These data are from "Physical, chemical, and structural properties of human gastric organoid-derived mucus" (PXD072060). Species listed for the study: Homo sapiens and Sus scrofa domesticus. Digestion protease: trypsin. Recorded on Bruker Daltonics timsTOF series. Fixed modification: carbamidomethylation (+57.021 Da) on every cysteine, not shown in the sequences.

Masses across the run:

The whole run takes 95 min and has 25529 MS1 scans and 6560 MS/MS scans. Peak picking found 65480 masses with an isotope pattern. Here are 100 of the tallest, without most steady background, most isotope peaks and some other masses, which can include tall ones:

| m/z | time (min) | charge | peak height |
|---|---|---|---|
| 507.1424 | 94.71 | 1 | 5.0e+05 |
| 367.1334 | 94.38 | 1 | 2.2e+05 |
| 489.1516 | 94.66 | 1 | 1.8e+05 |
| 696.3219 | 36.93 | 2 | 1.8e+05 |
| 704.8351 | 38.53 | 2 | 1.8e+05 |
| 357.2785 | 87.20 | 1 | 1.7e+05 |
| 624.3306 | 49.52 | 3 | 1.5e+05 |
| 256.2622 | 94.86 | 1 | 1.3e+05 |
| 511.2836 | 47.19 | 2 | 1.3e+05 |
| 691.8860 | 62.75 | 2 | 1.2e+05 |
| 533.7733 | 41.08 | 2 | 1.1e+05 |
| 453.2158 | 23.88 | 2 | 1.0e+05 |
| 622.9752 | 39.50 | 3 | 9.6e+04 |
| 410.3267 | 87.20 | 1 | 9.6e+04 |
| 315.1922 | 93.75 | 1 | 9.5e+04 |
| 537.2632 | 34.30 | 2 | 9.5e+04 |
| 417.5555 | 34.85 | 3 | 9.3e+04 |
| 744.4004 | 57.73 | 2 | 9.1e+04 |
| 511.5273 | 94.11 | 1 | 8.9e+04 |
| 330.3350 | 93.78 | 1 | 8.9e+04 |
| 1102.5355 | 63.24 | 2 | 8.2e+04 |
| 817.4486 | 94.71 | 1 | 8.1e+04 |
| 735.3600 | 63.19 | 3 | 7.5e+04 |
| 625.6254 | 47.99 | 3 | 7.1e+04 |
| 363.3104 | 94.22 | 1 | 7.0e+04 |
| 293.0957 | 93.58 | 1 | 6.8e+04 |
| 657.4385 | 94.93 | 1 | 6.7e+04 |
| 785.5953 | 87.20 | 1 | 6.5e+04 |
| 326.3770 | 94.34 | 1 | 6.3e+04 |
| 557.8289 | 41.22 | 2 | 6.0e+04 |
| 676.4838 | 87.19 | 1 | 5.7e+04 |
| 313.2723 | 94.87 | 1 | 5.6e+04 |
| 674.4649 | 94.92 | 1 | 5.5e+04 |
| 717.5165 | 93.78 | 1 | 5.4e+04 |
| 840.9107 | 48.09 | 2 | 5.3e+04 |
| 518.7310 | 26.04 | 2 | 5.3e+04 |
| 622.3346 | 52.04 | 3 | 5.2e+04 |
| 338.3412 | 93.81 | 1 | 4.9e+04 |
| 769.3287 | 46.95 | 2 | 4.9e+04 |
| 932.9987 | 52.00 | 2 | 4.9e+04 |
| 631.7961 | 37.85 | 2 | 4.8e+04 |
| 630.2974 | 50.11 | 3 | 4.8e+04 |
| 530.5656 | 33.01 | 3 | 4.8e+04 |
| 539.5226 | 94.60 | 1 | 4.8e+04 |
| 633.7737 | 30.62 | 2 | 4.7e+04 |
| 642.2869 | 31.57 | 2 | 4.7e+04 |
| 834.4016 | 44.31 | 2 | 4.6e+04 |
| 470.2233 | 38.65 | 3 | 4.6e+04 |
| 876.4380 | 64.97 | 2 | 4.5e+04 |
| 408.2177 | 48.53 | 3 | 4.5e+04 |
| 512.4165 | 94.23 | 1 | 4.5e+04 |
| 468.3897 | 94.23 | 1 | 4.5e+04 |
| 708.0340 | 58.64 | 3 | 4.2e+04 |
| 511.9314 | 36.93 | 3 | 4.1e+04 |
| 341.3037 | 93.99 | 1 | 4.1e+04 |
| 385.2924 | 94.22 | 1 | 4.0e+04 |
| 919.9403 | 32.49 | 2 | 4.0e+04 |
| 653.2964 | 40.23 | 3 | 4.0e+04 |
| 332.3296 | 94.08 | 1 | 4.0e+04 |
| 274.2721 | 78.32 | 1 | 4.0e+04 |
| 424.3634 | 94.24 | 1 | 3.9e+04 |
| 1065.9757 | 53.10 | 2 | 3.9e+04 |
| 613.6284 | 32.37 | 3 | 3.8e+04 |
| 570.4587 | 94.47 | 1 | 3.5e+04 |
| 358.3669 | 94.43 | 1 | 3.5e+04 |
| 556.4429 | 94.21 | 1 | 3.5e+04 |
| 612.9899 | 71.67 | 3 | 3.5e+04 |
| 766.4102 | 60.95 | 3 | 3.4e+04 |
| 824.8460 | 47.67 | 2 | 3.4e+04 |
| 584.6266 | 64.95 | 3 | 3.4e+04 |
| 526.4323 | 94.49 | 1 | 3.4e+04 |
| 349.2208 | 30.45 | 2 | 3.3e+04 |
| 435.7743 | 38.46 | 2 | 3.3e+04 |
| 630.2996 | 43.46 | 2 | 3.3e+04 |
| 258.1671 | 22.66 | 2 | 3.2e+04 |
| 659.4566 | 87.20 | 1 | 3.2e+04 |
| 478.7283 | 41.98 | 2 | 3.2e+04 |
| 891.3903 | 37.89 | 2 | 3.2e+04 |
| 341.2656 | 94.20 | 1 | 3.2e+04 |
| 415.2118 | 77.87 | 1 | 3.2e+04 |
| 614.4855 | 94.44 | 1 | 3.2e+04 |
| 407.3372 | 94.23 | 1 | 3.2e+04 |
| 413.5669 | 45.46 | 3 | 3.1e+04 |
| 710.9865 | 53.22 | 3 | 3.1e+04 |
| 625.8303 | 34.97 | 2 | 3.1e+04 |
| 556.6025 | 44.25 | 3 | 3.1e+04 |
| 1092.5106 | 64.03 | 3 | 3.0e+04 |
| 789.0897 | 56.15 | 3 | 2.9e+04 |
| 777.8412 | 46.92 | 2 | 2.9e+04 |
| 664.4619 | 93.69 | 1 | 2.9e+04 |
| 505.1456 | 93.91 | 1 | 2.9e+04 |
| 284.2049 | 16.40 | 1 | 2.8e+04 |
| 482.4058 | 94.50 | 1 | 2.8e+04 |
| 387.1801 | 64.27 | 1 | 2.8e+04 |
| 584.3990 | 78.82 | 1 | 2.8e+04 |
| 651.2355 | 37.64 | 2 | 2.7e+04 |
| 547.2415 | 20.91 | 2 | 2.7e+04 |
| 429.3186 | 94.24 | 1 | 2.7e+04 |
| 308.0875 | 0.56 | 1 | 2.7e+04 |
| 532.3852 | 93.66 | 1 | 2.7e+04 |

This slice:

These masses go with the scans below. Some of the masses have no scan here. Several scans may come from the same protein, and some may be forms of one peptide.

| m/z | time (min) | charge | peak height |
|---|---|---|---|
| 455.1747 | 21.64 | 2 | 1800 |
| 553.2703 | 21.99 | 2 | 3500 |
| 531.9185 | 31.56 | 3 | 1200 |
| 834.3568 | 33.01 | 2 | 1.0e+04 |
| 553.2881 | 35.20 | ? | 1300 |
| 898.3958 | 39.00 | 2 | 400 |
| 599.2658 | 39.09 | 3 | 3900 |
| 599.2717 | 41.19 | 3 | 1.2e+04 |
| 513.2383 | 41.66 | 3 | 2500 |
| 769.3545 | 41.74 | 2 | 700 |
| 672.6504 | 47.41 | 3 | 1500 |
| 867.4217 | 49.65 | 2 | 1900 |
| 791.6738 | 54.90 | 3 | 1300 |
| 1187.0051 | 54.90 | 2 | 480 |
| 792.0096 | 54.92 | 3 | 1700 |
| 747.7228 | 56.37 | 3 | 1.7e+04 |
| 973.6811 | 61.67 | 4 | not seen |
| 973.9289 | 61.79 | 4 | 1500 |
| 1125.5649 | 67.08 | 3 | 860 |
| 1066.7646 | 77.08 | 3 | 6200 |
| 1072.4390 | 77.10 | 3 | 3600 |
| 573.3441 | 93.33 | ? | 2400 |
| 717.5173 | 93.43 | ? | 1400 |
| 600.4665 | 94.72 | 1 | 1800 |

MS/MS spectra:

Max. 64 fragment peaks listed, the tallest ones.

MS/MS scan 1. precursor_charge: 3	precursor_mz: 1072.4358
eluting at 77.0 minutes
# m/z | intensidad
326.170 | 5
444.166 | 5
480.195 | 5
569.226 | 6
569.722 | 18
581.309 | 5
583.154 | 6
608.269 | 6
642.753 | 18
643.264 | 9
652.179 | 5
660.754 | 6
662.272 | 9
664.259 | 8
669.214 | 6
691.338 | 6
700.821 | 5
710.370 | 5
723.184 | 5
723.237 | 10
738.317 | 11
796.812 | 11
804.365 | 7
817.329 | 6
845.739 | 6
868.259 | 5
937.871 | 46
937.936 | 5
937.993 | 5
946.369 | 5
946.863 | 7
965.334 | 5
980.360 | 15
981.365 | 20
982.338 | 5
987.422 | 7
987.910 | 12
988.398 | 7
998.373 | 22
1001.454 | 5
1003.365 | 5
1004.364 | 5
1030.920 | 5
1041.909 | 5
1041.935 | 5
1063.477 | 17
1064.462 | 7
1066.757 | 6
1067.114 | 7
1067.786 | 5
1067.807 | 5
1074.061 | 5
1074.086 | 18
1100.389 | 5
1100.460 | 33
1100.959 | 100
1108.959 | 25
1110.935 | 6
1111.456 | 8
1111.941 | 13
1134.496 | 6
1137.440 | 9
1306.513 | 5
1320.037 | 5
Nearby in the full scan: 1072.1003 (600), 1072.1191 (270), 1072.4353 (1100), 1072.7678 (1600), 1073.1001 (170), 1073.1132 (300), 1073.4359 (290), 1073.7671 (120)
Interpretation: NCCFSDTIP[Oxidation]EVPWCFFPMSVEDCHY at M+2, probability 65%; alternatively NCCFSDTIPEVP[Oxidation]WCFFPMSVEDCHY at M+2, probability 10%
Source protein: Trefoil factor 2 (TFF2, P01359, Sus scrofa), if the peptide is right
Assigned peaks, taking the likeliest candidate: {"937.871": "y14 2+", "998.373": "b8", "981.365": "b8-H2O isotope", "642.753": "y10 2+", "569.722": "y9 2+ isotope", "980.360": "b8-H2O", "723.237": "y5", "1137.440": "y9", "987.422": "y15 2+", "569.226": "y9 2+", "669.214": "b5", "868.259": "b7-NH3", "652.179": "b5-NH3", "326.170": "internal-EVP"}

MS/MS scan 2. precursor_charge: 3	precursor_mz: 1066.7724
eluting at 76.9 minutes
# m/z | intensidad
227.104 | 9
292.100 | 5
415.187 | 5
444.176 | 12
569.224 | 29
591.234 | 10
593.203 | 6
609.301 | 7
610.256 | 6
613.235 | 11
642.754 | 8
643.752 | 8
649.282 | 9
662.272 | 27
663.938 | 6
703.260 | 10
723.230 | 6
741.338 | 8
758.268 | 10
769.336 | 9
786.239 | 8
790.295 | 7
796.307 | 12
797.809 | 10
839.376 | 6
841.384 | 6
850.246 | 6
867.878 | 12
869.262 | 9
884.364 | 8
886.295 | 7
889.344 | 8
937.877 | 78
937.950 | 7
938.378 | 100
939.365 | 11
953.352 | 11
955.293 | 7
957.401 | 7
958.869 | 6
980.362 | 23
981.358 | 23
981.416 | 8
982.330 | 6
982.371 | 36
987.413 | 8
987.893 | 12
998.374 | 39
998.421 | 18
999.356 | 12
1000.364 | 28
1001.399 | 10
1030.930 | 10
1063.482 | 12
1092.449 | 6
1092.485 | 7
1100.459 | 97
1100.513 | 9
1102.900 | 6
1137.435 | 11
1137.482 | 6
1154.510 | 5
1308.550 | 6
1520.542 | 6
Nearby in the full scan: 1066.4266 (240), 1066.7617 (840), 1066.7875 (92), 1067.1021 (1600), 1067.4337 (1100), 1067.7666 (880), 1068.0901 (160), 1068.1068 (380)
Interpretation: NCCFSDTIPEVPWCFFPMSVEDCHY at M+1, probability 90%
Source protein: Trefoil factor 2 (TFF2, P01359, Sus scrofa)
Assigned peaks: {"938.378": "y14 2+ isotope", "1100.459": "y17 2+", "937.877": "y14 2+", "998.374": "b8", "569.224": "y9 2+", "981.358": "b8-NH3", "980.362": "b8-H2O", "796.307": "y12 2+", "1137.435": "y9", "769.336": "internal-PEVPWC", "987.413": "y15 2+", "642.754": "y10 2+", "889.344": "y13 2+", "609.301": "internal-PEVPW", "1308.550": "y21 2+", "723.230": "y5"}

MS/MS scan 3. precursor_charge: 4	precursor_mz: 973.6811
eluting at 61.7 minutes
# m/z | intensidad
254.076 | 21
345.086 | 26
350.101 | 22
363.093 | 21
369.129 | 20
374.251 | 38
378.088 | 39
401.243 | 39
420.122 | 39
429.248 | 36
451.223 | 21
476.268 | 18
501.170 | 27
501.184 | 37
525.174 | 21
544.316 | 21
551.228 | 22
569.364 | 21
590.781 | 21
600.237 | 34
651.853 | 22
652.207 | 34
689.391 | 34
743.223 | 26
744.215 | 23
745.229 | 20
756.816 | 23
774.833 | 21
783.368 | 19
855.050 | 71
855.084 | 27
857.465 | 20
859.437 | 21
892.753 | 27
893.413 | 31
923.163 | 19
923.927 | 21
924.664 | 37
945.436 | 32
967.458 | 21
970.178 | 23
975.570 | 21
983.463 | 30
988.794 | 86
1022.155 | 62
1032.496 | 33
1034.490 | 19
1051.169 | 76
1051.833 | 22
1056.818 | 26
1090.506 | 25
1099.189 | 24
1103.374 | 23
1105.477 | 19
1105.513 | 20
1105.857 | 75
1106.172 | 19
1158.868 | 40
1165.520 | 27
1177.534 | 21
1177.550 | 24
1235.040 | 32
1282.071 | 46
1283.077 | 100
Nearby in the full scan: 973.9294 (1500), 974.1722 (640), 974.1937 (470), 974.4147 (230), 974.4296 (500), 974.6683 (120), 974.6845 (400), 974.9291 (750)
Interpretation: DSCGCYSVSSILPGCADPWNKGETFSCTAAHSELK, probability 90%
Source protein: IgM (A0A480QMR6, Sus scrofa)
Assigned peaks: {"855.050": "y23 3+", "1282.071": "y23 2+", "420.122": "b4", "983.463": "y17 2+", "892.753": "y24 3+", "345.086": "b3-H2O", "743.223": "b6", "1103.374": "b10", "451.223": "y12 3+", "363.093": "b3", "923.163": "y33 4+", "476.268": "y4"}

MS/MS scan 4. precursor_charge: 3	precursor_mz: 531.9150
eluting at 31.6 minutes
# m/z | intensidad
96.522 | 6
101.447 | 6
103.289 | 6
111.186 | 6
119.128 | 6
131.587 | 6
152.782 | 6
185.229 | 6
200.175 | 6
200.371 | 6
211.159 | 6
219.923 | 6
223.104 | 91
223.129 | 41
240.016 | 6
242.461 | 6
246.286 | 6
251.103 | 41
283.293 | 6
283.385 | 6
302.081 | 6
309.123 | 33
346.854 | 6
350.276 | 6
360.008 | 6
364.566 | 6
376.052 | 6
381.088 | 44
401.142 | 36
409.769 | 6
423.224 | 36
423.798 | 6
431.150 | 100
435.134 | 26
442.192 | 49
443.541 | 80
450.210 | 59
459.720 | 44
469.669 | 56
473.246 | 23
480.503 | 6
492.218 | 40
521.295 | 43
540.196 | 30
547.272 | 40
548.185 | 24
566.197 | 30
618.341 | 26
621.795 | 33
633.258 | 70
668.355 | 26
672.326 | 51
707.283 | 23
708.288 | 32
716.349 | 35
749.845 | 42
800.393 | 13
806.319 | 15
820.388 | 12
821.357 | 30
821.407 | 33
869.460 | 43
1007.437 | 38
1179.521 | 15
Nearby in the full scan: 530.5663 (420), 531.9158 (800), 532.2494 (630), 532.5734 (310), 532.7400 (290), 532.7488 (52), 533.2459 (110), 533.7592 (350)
Interpretation: SYTCNVNHPATTTK, probability 90%
Source protein: IgG heavy chain (IGHG, L8B0X5, Sus scrofa)
Assigned peaks: {"223.104": "a2", "672.326": "y12 2+", "521.295": "y5", "869.460": "y8", "251.103": "b2", "621.795": "y11 2+", "618.341": "y6", "707.283": "b6-H2O"}

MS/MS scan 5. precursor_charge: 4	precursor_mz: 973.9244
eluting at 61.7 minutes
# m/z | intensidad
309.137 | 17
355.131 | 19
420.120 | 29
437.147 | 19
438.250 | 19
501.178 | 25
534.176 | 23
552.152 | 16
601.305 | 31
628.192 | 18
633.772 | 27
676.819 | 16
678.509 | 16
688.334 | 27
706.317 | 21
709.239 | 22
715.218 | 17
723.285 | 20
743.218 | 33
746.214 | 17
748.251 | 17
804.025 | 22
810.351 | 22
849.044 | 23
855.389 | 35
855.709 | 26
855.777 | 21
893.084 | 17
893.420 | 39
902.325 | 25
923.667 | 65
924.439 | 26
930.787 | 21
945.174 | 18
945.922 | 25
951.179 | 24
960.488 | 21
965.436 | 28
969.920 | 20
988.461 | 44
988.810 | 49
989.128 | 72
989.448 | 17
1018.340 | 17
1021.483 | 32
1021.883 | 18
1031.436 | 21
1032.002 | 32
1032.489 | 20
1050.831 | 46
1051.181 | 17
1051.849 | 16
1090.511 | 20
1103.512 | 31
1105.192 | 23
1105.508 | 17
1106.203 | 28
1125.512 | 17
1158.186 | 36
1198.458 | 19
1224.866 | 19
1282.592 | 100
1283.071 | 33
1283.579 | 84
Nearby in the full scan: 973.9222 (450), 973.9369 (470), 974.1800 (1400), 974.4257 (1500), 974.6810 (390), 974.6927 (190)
Interpretation: DSCGCYSVSSILPGCADPWN[Deamidated]KGETFSCTAAHSELK, probability 50%
Source protein: IgM (A0A480QMR6, Sus scrofa), if the peptide is right
Assigned peaks: {"1282.592": "y23 2+", "988.810": "y27 3+", "1050.831": "y29 3+", "893.420": "y24 3+ isotope", "855.389": "y23 3+", "743.218": "b6", "1103.512": "y10", "420.120": "b4", "1105.192": "y30 3+", "804.025": "y21 3+", "930.787": "y25 3+", "1032.489": "y18 2+", "1198.458": "b11-H2O", "945.174": "y34 4+", "893.084": "y24 3+", "1125.512": "y20 2+"}

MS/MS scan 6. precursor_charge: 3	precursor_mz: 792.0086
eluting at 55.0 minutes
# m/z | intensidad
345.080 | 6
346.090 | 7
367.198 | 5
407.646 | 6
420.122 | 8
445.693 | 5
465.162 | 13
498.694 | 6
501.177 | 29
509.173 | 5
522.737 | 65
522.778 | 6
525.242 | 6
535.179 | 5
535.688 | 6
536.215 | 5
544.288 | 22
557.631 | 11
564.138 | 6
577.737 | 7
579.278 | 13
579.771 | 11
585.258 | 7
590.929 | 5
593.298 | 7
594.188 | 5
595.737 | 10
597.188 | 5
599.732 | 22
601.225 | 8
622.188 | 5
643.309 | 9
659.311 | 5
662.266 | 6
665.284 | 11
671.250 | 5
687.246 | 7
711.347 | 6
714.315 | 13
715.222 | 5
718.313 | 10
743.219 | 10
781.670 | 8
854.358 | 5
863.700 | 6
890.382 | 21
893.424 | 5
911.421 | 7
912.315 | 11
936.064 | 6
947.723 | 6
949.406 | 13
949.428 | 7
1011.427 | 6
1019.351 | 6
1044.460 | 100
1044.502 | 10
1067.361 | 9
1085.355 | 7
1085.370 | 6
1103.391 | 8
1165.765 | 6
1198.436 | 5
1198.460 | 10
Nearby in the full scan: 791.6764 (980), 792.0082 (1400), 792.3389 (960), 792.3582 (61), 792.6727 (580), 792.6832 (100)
Interpretation: DSCGCYSVSSILPGCADPWNK at M+1, probability 90%
Source protein: IgM (A0A480QMR6, Sus scrofa)
Assigned peaks: {"1044.460": "y9", "522.737": "y9 2+", "501.177": "internal-PGCAD", "544.288": "y4", "890.382": "y7", "579.278": "y10 2+", "743.219": "b6", "1198.460": "b11-H2O", "1103.391": "b10", "420.122": "b4", "1085.370": "b10-H2O", "345.080": "b3-H2O", "445.693": "y7 2+", "715.222": "a6", "659.311": "y5"}

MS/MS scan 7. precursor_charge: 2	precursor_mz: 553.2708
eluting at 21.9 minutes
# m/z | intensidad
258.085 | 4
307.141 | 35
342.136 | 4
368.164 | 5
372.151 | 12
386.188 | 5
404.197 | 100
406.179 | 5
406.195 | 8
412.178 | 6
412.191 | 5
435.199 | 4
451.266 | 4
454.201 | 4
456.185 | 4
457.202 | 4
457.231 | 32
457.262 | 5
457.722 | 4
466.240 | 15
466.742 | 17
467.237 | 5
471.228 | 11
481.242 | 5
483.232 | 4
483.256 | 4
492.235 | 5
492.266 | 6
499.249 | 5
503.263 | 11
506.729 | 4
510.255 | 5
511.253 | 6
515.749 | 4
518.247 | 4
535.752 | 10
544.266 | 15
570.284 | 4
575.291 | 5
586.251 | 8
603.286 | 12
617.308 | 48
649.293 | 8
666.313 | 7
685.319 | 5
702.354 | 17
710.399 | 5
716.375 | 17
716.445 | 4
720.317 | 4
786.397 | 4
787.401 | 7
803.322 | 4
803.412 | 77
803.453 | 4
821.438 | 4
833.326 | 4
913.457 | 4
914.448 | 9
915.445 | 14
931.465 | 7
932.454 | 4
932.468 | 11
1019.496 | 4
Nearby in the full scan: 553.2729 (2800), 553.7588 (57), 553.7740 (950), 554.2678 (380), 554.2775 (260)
Interpretation: SSQSVNVPCK, probability 99%
Source protein: IgM (A0A480QMR6, Sus scrofa)
Assigned peaks: {"404.197": "y3", "803.412": "y7", "617.308": "y5", "307.141": "y2", "457.231": "y8-H2O 2+", "466.742": "y8 2+ isotope", "716.375": "y6", "702.354": "b7", "544.266": "precursor-H2O 2+", "466.240": "y8 2+", "372.151": "b4-H2O", "503.263": "y4", "471.228": "b5-H2O", "914.448": "y8-NH3", "586.251": "b6-NH3", "931.465": "y8", "386.188": "y3-H2O", "685.319": "b7-NH3", "913.457": "y8-H2O", "786.397": "y7-NH3", "457.722": "y8-NH3 2+"}

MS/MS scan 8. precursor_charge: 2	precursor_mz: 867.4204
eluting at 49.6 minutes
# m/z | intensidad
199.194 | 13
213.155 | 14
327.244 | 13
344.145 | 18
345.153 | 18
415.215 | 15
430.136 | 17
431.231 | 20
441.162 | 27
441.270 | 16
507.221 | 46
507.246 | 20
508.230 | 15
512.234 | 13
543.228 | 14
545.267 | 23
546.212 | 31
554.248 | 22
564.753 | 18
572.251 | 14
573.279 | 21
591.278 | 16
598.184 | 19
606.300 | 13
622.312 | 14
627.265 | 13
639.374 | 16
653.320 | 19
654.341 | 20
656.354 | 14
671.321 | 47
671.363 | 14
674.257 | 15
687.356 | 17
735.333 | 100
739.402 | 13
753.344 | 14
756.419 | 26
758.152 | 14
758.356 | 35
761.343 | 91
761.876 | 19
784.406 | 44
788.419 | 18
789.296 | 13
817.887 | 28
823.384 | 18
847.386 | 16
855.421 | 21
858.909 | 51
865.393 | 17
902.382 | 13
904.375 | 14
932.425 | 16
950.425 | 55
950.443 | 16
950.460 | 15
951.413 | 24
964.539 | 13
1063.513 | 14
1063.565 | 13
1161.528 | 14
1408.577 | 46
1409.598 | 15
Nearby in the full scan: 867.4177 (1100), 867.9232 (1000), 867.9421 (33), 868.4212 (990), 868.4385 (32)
Interpretation: VLLDDDLSQDIECAK, probability 99%
Source protein: Lysozyme C-2 (P12068, Sus scrofa)
Assigned peaks: {"735.333": "y6", "761.343": "y13 2+", "950.425": "y8", "858.909": "precursor-NH3 2+", "671.321": "b6", "1408.577": "y12", "507.221": "y4", "784.406": "b7", "817.887": "y14 2+", "653.320": "b6-H2O", "344.145": "internal-LDD", "441.270": "b4", "932.425": "y8-H2O", "1063.513": "y9", "1161.528": "y10-NH3"}

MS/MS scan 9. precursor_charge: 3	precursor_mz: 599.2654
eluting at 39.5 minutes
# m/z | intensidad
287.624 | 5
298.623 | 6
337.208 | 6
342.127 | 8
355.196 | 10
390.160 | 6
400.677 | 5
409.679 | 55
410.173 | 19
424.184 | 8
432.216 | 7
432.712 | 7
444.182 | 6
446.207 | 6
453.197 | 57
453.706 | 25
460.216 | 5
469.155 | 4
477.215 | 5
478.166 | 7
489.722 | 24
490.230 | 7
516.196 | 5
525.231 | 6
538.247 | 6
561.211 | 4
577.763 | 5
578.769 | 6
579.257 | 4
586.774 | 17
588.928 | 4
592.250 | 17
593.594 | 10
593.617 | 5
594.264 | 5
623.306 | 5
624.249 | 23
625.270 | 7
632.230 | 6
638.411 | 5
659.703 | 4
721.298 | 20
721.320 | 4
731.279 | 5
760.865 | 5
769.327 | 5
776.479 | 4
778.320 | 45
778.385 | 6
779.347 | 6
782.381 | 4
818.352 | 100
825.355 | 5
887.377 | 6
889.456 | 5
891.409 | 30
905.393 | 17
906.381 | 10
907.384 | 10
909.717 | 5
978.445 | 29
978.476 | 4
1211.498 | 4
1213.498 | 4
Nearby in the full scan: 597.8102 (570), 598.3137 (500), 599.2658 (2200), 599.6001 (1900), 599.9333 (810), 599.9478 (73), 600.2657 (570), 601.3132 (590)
Interpretation: KN[Deamidated]CGYPGISPEDCAAR, probability 95%
Source protein: Trefoil factor 2 (TFF2, A0A8D1EDB7, Sus scrofa)
Assigned peaks: {"818.352": "y7", "453.197": "y8 2+", "409.679": "y7 2+", "778.320": "b7", "891.409": "b8", "978.445": "b9", "489.722": "b9 2+", "624.249": "b5", "721.298": "b6", "586.774": "y11 2+", "592.250": "y5", "905.393": "y8", "593.594": "precursor-NH3 3+", "444.182": "y8-H2O 2+", "887.377": "y8-H2O", "538.247": "b10 2+", "446.207": "b8 2+", "577.763": "y11-H2O 2+", "594.264": "b11-NH3 2+", "400.677": "y7-H2O 2+", "287.624": "y5-H2O 2+"}

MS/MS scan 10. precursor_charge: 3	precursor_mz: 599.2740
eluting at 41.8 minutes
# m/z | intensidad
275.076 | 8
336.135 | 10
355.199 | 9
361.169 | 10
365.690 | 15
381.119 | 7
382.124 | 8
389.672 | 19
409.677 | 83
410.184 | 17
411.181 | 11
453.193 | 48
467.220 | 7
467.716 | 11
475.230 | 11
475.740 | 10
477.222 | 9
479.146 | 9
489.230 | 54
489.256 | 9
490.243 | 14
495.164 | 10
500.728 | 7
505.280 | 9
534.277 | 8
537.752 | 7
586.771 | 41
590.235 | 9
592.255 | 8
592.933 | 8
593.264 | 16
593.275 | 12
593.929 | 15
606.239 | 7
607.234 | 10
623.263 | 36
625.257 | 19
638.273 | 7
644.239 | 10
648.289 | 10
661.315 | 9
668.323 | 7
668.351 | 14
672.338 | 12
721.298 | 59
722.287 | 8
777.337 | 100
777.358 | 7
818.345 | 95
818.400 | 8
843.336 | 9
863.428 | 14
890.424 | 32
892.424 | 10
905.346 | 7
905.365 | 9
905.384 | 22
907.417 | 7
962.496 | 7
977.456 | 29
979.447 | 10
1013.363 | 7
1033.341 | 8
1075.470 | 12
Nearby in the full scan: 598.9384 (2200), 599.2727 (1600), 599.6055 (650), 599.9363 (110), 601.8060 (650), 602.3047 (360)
Interpretation: KNCGYPGISPEDCAAR at M+1, probability 99%
Source protein: Trefoil factor 2 (TFF2, A0A8D1EDB7, Sus scrofa)
Assigned peaks: {"777.337": "b7", "818.345": "y7", "409.677": "y7 2+", "721.298": "y6", "489.230": "b9 2+", "453.193": "y8 2+", "586.771": "y11 2+", "623.263": "b5", "890.424": "b8", "977.456": "b9", "905.384": "y8", "593.264": "precursor-NH3 3+", "1075.470": "y10", "593.275": "b11-H2O 2+", "495.164": "internal-NCGY", "644.239": "internal-PEDCAA", "477.222": "y4", "355.199": "internal-PGIS", "592.255": "y5", "592.933": "precursor-H2O 3+", "500.728": "y9-H2O 2+", "537.752": "b10 2+", "606.239": "b5-NH3"}

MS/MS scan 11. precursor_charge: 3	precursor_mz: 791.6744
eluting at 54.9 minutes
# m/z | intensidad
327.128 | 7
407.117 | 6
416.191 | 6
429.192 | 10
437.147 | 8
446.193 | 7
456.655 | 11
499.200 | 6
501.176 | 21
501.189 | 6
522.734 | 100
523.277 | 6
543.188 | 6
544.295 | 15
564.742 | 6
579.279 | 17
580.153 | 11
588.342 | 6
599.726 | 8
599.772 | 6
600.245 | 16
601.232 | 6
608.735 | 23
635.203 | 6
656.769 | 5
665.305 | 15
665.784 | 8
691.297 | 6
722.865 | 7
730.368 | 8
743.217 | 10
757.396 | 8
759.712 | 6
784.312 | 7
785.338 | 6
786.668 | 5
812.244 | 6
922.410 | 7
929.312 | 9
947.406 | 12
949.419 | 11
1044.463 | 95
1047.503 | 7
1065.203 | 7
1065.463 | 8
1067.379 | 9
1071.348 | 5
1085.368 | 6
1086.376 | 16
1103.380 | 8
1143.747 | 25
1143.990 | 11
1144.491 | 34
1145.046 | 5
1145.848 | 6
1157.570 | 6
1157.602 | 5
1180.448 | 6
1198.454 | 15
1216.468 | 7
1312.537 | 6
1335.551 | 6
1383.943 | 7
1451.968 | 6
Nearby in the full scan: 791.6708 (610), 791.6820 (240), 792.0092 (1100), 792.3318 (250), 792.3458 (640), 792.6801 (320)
Against scan 3, the neutral mass is about 1518.69 Da lighter. The peaks in common include that scan's b6 and b10. Moved by the same mass, divided by the ion's charge: that scan's y23 2+ to 522.734 (y9 2+ here).
Interpretation: DSCGCYSVSSILPGCADPWNK, probability 90%
Source protein: IgM (A0A480QMR6, Sus scrofa)
Assigned peaks: {"522.734": "y9 2+", "1044.463": "y9", "501.176": "internal-PGCAD", "579.279": "y10 2+", "1198.454": "b11-H2O", "544.295": "y4", "947.406": "y8", "580.153": "b5", "743.217": "b6", "929.312": "b8", "730.368": "y6", "1103.380": "b10", "1216.468": "b11", "812.244": "b7-H2O", "1085.368": "b10-H2O"}

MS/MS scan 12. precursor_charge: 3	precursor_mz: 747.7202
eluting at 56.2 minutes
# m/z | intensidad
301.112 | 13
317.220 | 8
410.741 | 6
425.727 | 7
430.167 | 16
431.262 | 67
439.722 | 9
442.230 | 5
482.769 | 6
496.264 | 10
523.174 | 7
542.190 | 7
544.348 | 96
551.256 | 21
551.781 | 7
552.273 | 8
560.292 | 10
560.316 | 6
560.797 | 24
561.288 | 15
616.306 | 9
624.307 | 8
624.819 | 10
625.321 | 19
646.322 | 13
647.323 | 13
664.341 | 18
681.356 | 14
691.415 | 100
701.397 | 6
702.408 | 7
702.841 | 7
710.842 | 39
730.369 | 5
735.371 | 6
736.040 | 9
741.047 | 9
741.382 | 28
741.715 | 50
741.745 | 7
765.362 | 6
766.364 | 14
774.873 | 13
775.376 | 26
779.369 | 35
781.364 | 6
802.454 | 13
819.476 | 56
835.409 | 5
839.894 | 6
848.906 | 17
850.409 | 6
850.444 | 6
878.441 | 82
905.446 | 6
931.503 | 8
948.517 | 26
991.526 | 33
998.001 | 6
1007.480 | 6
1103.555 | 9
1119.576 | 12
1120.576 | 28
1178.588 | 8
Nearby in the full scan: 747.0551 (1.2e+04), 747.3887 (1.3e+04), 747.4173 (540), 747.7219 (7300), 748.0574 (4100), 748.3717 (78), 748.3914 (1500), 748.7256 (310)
Interpretation: VITYAGCITQMYFFILGNK at M+2, probability 65%
Source protein: G-protein coupled receptors family 1 profile domain-containing protein (A0A8D1DKD9, Sus scrofa), if the peptide is right
Assigned peaks: {"691.415": "y6", "544.348": "y5", "878.441": "b8", "431.262": "y4", "741.715": "precursor-NH3 3+ isotope", "741.382": "precursor-NH3 3+", "766.364": "b7 isotope", "681.356": "y11 2+", "741.047": "precursor-H2O 3+", "765.362": "b7"}

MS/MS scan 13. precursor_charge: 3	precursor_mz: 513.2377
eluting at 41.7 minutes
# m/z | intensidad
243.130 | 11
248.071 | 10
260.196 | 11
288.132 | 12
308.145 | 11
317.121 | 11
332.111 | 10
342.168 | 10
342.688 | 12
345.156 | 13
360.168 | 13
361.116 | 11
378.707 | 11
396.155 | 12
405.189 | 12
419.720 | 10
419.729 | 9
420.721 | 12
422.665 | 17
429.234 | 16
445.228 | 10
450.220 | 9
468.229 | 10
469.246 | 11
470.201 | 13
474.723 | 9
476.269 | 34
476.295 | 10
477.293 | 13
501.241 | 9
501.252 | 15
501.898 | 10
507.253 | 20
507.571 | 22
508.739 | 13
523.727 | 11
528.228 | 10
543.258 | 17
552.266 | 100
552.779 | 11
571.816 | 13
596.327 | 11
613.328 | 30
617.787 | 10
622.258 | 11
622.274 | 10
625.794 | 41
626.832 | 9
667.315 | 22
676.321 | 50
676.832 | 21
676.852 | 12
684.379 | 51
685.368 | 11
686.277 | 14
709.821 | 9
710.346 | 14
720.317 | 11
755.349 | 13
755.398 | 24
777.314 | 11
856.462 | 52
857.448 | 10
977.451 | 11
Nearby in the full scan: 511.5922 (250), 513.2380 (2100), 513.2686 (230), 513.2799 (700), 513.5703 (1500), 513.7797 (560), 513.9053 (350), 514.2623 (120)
Interpretation: GETFSCTAAHSELK, probability 99%
Source protein: IgM (A0A480QMR6, Sus scrofa)
Assigned peaks: {"552.266": "y10 2+", "856.462": "y8", "684.379": "y6", "676.321": "y12 2+", "625.794": "y11 2+", "476.269": "y4", "613.328": "y5", "755.398": "y7", "507.571": "precursor-NH3 3+", "667.315": "y12-H2O 2+", "543.258": "y10-H2O 2+", "508.739": "y9 2+", "342.688": "y6 2+", "260.196": "y2", "248.071": "internal-SC", "419.729": "y8-H2O 2+"}

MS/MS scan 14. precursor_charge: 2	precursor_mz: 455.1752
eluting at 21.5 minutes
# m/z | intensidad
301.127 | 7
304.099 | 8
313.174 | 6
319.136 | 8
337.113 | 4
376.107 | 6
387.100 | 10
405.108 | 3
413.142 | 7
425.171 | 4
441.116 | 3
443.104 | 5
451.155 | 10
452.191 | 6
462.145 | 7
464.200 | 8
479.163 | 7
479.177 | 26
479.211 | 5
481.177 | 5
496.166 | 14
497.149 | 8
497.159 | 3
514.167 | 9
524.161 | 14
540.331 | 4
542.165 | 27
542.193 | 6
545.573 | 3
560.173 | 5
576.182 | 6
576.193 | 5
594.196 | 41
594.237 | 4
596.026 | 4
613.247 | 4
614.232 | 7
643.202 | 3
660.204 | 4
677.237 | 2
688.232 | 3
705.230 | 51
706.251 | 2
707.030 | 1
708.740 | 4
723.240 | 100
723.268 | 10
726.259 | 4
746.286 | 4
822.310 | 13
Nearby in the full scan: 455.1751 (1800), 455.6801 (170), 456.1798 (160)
Interpretation: SVEDCHY, probability 98%
Source protein: Trefoil factor 2 (TFF2, P01359, Sus scrofa)
Assigned peaks: {"723.240": "y5", "705.230": "y5-H2O", "594.196": "y4", "542.165": "internal-EDCH", "479.177": "y3", "822.310": "y6", "387.100": "internal-EDC-H2O", "319.136": "y2", "301.127": "y2-H2O", "576.182": "y4-H2O", "405.108": "internal-EDC"}

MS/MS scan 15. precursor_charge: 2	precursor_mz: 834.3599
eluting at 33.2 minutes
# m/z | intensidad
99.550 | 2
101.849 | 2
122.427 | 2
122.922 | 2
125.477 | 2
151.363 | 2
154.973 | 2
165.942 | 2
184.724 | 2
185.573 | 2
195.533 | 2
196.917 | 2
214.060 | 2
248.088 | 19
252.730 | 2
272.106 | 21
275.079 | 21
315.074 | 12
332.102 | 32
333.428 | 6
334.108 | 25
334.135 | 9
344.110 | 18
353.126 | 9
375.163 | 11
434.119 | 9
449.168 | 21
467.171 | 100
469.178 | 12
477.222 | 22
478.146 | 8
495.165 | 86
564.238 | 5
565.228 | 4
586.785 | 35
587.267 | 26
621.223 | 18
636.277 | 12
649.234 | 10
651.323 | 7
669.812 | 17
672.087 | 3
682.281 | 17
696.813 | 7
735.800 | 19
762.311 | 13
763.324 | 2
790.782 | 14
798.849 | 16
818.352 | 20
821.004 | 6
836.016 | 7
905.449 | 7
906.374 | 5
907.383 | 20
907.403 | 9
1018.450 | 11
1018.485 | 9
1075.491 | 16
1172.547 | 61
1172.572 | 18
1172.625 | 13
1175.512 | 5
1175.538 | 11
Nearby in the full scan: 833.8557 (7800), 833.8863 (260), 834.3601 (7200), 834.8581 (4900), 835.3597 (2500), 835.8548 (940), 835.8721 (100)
Interpretation: NCGYPGISPEDCAAR at M+1, probability 99%
Source protein: Trefoil factor 2 (TFF2, A0A8D1EDB7, Sus scrofa)
Assigned peaks: {"467.171": "a4", "495.165": "b4", "1172.547": "y11", "332.102": "b3", "477.222": "y4", "275.079": "b2", "818.352": "y7", "1075.491": "y10", "762.311": "b7", "315.074": "b3-NH3", "375.163": "internal-GYPG", "1018.450": "y9", "649.234": "b6", "478.146": "b4-NH3", "696.813": "y13 2+"}

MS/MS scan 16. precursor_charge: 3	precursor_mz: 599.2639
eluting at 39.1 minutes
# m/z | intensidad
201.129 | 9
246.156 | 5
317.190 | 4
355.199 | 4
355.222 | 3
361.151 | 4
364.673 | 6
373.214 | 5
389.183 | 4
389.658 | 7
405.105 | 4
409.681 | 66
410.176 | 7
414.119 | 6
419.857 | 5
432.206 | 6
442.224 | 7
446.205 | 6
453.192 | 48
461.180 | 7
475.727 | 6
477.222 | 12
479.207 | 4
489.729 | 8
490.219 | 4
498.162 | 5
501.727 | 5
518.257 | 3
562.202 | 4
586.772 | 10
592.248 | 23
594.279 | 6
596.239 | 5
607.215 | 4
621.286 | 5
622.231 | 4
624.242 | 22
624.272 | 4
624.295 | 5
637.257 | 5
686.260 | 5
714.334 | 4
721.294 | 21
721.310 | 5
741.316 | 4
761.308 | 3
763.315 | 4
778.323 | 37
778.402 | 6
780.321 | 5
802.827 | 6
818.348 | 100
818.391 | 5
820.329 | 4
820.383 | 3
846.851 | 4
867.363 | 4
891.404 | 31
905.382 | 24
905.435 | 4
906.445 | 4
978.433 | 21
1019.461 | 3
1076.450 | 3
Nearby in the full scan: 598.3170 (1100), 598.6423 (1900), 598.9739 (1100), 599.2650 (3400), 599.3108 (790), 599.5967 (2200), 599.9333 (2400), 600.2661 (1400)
The same precursor as scan 9 and at about the same time. Shared peaks include scan 9's b9, b9 2+, y5, y7, y7 2+, y8, y8 2+ and y11 2+.
Interpretation: KN[Deamidated]CGYPGISPEDCAAR, probability 98%
Source protein: Trefoil factor 2 (TFF2, A0A8D1EDB7, Sus scrofa)
Assigned peaks: {"818.348": "y7", "409.681": "y7 2+", "453.192": "y8 2+", "778.323": "b7", "891.404": "b8", "905.382": "y8", "592.248": "y5", "624.242": "b5", "721.294": "b6", "978.433": "b9", "477.222": "y4", "586.772": "y11 2+", "489.729": "b9 2+", "461.180": "b4", "389.658": "b7 2+", "802.827": "b15-NH3 2+", "446.205": "b8 2+", "246.156": "y2", "361.151": "b6 2+", "317.190": "y3", "355.199": "internal-PGIS", "607.215": "b5-NH3", "405.105": "internal-EDC"}

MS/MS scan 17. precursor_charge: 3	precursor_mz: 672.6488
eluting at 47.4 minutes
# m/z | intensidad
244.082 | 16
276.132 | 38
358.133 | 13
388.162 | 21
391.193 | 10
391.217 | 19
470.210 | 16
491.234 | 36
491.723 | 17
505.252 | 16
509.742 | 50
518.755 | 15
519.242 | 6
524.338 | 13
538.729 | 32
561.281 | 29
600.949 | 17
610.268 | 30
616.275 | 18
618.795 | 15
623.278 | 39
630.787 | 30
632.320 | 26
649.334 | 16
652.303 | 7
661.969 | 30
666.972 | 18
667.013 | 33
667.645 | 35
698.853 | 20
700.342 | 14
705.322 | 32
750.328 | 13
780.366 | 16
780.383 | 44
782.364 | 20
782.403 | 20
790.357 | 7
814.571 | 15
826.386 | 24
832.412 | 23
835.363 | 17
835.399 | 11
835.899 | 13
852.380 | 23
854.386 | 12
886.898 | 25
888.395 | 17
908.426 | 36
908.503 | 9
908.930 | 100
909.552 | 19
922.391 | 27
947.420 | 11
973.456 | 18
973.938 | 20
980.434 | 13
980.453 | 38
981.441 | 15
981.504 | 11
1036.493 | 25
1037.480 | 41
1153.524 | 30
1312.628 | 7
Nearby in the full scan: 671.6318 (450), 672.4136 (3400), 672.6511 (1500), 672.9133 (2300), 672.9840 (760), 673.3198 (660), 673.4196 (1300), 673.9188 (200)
Interpretation: AEFNKDFQQQMQNYPK, probability 90%
Source protein: CD63 antigen (CD63, A0A4X1W9Y5, Sus scrofa)
Assigned peaks: {"980.453": "b8", "908.426": "y7", "705.322": "b6", "610.268": "b10-NH3 2+", "886.898": "b14 2+", "1036.493": "y8", "826.386": "y13-NH3 2+", "852.380": "b7", "666.972": "precursor-NH3 3+", "835.363": "b7-NH3", "649.334": "y5", "780.366": "y6", "518.755": "y8 2+", "618.795": "b10 2+"}

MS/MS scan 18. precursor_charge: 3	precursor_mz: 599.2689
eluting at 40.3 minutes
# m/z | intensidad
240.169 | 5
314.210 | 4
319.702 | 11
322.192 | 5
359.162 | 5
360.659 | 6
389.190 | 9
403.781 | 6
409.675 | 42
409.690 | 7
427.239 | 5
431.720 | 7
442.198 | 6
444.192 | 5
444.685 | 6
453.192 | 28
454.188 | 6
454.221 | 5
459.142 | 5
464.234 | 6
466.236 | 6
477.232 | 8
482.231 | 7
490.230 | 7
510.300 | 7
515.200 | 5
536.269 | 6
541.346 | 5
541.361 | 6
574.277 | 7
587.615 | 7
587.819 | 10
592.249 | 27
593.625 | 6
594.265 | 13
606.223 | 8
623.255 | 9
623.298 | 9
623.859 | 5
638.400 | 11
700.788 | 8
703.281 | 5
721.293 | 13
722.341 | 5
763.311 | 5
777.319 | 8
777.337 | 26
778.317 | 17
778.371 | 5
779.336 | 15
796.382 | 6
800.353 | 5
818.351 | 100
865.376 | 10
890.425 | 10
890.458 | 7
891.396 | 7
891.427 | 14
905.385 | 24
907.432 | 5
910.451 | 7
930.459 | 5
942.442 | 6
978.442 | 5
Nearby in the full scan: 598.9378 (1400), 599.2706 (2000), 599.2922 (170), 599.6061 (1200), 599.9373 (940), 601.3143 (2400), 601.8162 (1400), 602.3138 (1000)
Interpretation: KNCGYPGISPEDCAAR at M+1, probability 90%; alternatively KN[Deamidated]CGYPGISPEDCAAR, probability 10%
Source protein: Trefoil factor 2 (TFF2, A0A8D1EDB7, Sus scrofa)
Assigned peaks, taking the likeliest candidate: {"818.351": "y7", "409.675": "y7 2+", "453.192": "y8 2+", "592.249": "y5", "777.337": "b7", "905.385": "y8", "891.427": "b8 isotope", "721.293": "y6", "890.425": "b8", "623.255": "b5", "606.223": "b5-NH3", "477.232": "y4", "360.659": "b6 2+", "444.685": "y8-NH3 2+", "703.281": "b6-NH3", "444.192": "y8-H2O 2+"}

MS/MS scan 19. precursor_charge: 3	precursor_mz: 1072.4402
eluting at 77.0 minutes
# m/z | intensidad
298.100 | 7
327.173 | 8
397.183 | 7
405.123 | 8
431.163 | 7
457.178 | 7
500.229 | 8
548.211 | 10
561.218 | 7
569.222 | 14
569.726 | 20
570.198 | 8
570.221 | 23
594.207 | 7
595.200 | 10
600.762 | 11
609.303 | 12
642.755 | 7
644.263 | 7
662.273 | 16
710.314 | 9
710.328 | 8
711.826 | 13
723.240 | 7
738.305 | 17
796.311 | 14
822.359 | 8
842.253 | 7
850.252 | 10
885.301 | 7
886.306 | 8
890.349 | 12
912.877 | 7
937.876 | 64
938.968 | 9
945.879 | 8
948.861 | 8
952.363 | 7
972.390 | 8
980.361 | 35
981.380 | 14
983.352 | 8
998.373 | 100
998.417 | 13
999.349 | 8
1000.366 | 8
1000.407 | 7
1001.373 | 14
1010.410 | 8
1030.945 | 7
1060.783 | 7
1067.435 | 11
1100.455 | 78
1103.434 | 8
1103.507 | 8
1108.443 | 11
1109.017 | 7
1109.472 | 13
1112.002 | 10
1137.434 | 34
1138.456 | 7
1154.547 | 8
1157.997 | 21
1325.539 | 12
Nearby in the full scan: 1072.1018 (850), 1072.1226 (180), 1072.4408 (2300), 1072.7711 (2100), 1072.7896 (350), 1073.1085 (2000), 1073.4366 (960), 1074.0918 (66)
Interpretation: NCCFSDTIP[Oxidation]EVPWCFFPMSVEDCHY at M+2, probability 25%; alternatively NCCFSDTIPEVP[Oxidation]WCFFPMSVEDCHY at M+2, probability 10%; alternatively NCCFSDTIPEVPW[Oxidation]CFFPMSVEDCHY at M+2, probability 5%
Source protein: Trefoil factor 2 (TFF2, P01359, Sus scrofa), if the peptide is right
Assigned peaks, taking the likeliest candidate: {"998.373": "b8", "937.876": "y14 2+", "980.361": "b8-H2O", "1137.434": "y9", "569.726": "y9 2+ isotope", "738.305": "internal-PWCFF", "796.311": "y12 2+", "569.222": "y9 2+", "1108.443": "y17 2+", "886.306": "b7 isotope", "594.207": "y4", "723.240": "y5", "885.301": "b7", "642.755": "y10 2+"}

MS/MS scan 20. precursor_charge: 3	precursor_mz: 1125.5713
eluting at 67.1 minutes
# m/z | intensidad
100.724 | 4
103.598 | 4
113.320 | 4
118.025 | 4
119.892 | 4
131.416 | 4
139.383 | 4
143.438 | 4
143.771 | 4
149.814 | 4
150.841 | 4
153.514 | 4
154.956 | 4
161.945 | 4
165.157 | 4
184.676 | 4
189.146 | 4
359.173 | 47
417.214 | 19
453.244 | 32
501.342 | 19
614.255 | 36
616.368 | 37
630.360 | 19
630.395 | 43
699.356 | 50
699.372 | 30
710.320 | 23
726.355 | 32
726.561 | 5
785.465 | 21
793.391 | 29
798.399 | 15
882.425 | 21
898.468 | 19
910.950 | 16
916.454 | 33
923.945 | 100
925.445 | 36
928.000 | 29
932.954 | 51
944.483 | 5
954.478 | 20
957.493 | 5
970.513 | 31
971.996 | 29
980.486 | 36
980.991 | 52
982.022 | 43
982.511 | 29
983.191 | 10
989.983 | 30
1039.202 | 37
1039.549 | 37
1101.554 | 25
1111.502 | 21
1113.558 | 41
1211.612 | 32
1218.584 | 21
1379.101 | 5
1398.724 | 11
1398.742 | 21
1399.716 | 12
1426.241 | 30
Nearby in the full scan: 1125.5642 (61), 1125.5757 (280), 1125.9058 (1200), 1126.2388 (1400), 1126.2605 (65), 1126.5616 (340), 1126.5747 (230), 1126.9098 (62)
Interpretation: NFPPAQAGGLYTMSSQLTLPVEQCPADQILK, probability 90%
Source protein: IgM (A0A480QMR6, Sus scrofa)
Assigned peaks: {"699.356": "y12 2+", "359.173": "b3", "616.368": "y5", "1211.612": "y21 2+", "726.355": "b7", "970.513": "y17 2+", "501.342": "y4", "944.483": "y8"}

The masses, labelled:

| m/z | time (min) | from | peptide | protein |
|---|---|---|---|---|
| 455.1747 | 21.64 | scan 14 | SVEDCHY | TFF2 |
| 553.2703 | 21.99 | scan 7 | SSQSVNVPCK | IgM (A0A480QMR6) |
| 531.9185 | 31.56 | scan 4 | SYTCNVNHPATTTK | IGHG |
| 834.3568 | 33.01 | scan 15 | NCGYPGISPEDCAAR at M+1 | TFF2 |
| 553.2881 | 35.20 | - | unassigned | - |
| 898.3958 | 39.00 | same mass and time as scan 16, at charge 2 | KN[Deamidated]CGYPGISPEDCAAR | TFF2 |
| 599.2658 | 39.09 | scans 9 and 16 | KN[Deamidated]CGYPGISPEDCAAR | TFF2 |
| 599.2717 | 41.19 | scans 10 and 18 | KNCGYPGISPEDCAAR at M+1 | TFF2 |
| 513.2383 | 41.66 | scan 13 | GETFSCTAAHSELK | IgM (A0A480QMR6) |
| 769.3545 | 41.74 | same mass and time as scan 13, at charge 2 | GETFSCTAAHSELK | IgM (A0A480QMR6) |
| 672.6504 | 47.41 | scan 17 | AEFNKDFQQQMQNYPK | CD63 |
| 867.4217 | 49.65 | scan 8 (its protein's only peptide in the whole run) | VLLDDDLSQDIECAK | Lysozyme C-2 (P12068) (rests on one peptide) |
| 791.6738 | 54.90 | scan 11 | DSCGCYSVSSILPGCADPWNK | IgM (A0A480QMR6) |
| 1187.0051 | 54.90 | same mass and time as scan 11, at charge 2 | DSCGCYSVSSILPGCADPWNK | IgM (A0A480QMR6) |
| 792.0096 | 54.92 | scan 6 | DSCGCYSVSSILPGCADPWNK at M+1 | IgM (A0A480QMR6) |
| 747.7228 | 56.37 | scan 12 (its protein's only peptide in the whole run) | VITYAGCITQMYFFILGNK at M+2 (uncertain) | G-protein coupled receptors family 1 profile domain-containing protein (A0A8D1DKD9), if the peptide is right (rests on one peptide) |
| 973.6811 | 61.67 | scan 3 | DSCGCYSVSSILPGCADPWNKGETFSCTAAHSELK | IgM (A0A480QMR6) |
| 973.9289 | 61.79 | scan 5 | DSCGCYSVSSILPGCADPWN[Deamidated]KGETFSCTAAHSELK (only a guess) | IgM (A0A480QMR6), if the peptide is right |
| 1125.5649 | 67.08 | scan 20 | NFPPAQAGGLYTMSSQLTLPVEQCPADQILK | IgM (A0A480QMR6) |
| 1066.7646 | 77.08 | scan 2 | NCCFSDTIPEVPWCFFPMSVEDCHY at M+1 | TFF2 |
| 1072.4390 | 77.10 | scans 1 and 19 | NCCFSDTIP[Oxidation]EVPWCFFPMSVEDCHY at M+2 (uncertain) | TFF2, if the peptide is right |
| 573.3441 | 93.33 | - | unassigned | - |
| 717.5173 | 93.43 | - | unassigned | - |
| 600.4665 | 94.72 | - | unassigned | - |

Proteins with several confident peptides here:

- Scans 2 and 14: 2 peptides of Trefoil factor 2 (TFF2, P01359, Sus scrofa). These scans cover residues 103-127 of its 127 residues. Scans 1 and 19 may belong here too.
- Scans 3, 6, 7, 11, 13 and 20: 5 peptides of IgM (A0A480QMR6, Sus scrofa). These scans cover residues 91-121, 130-139 and 205-239 of its 381 residues. Scan 5 may belong here too.
- Scans 9, 10, 15, 16 and 18: 2 peptides of Trefoil factor 2 (TFF2, A0A8D1EDB7, Sus scrofa). These scans cover residues 125-140 of its 246 residues.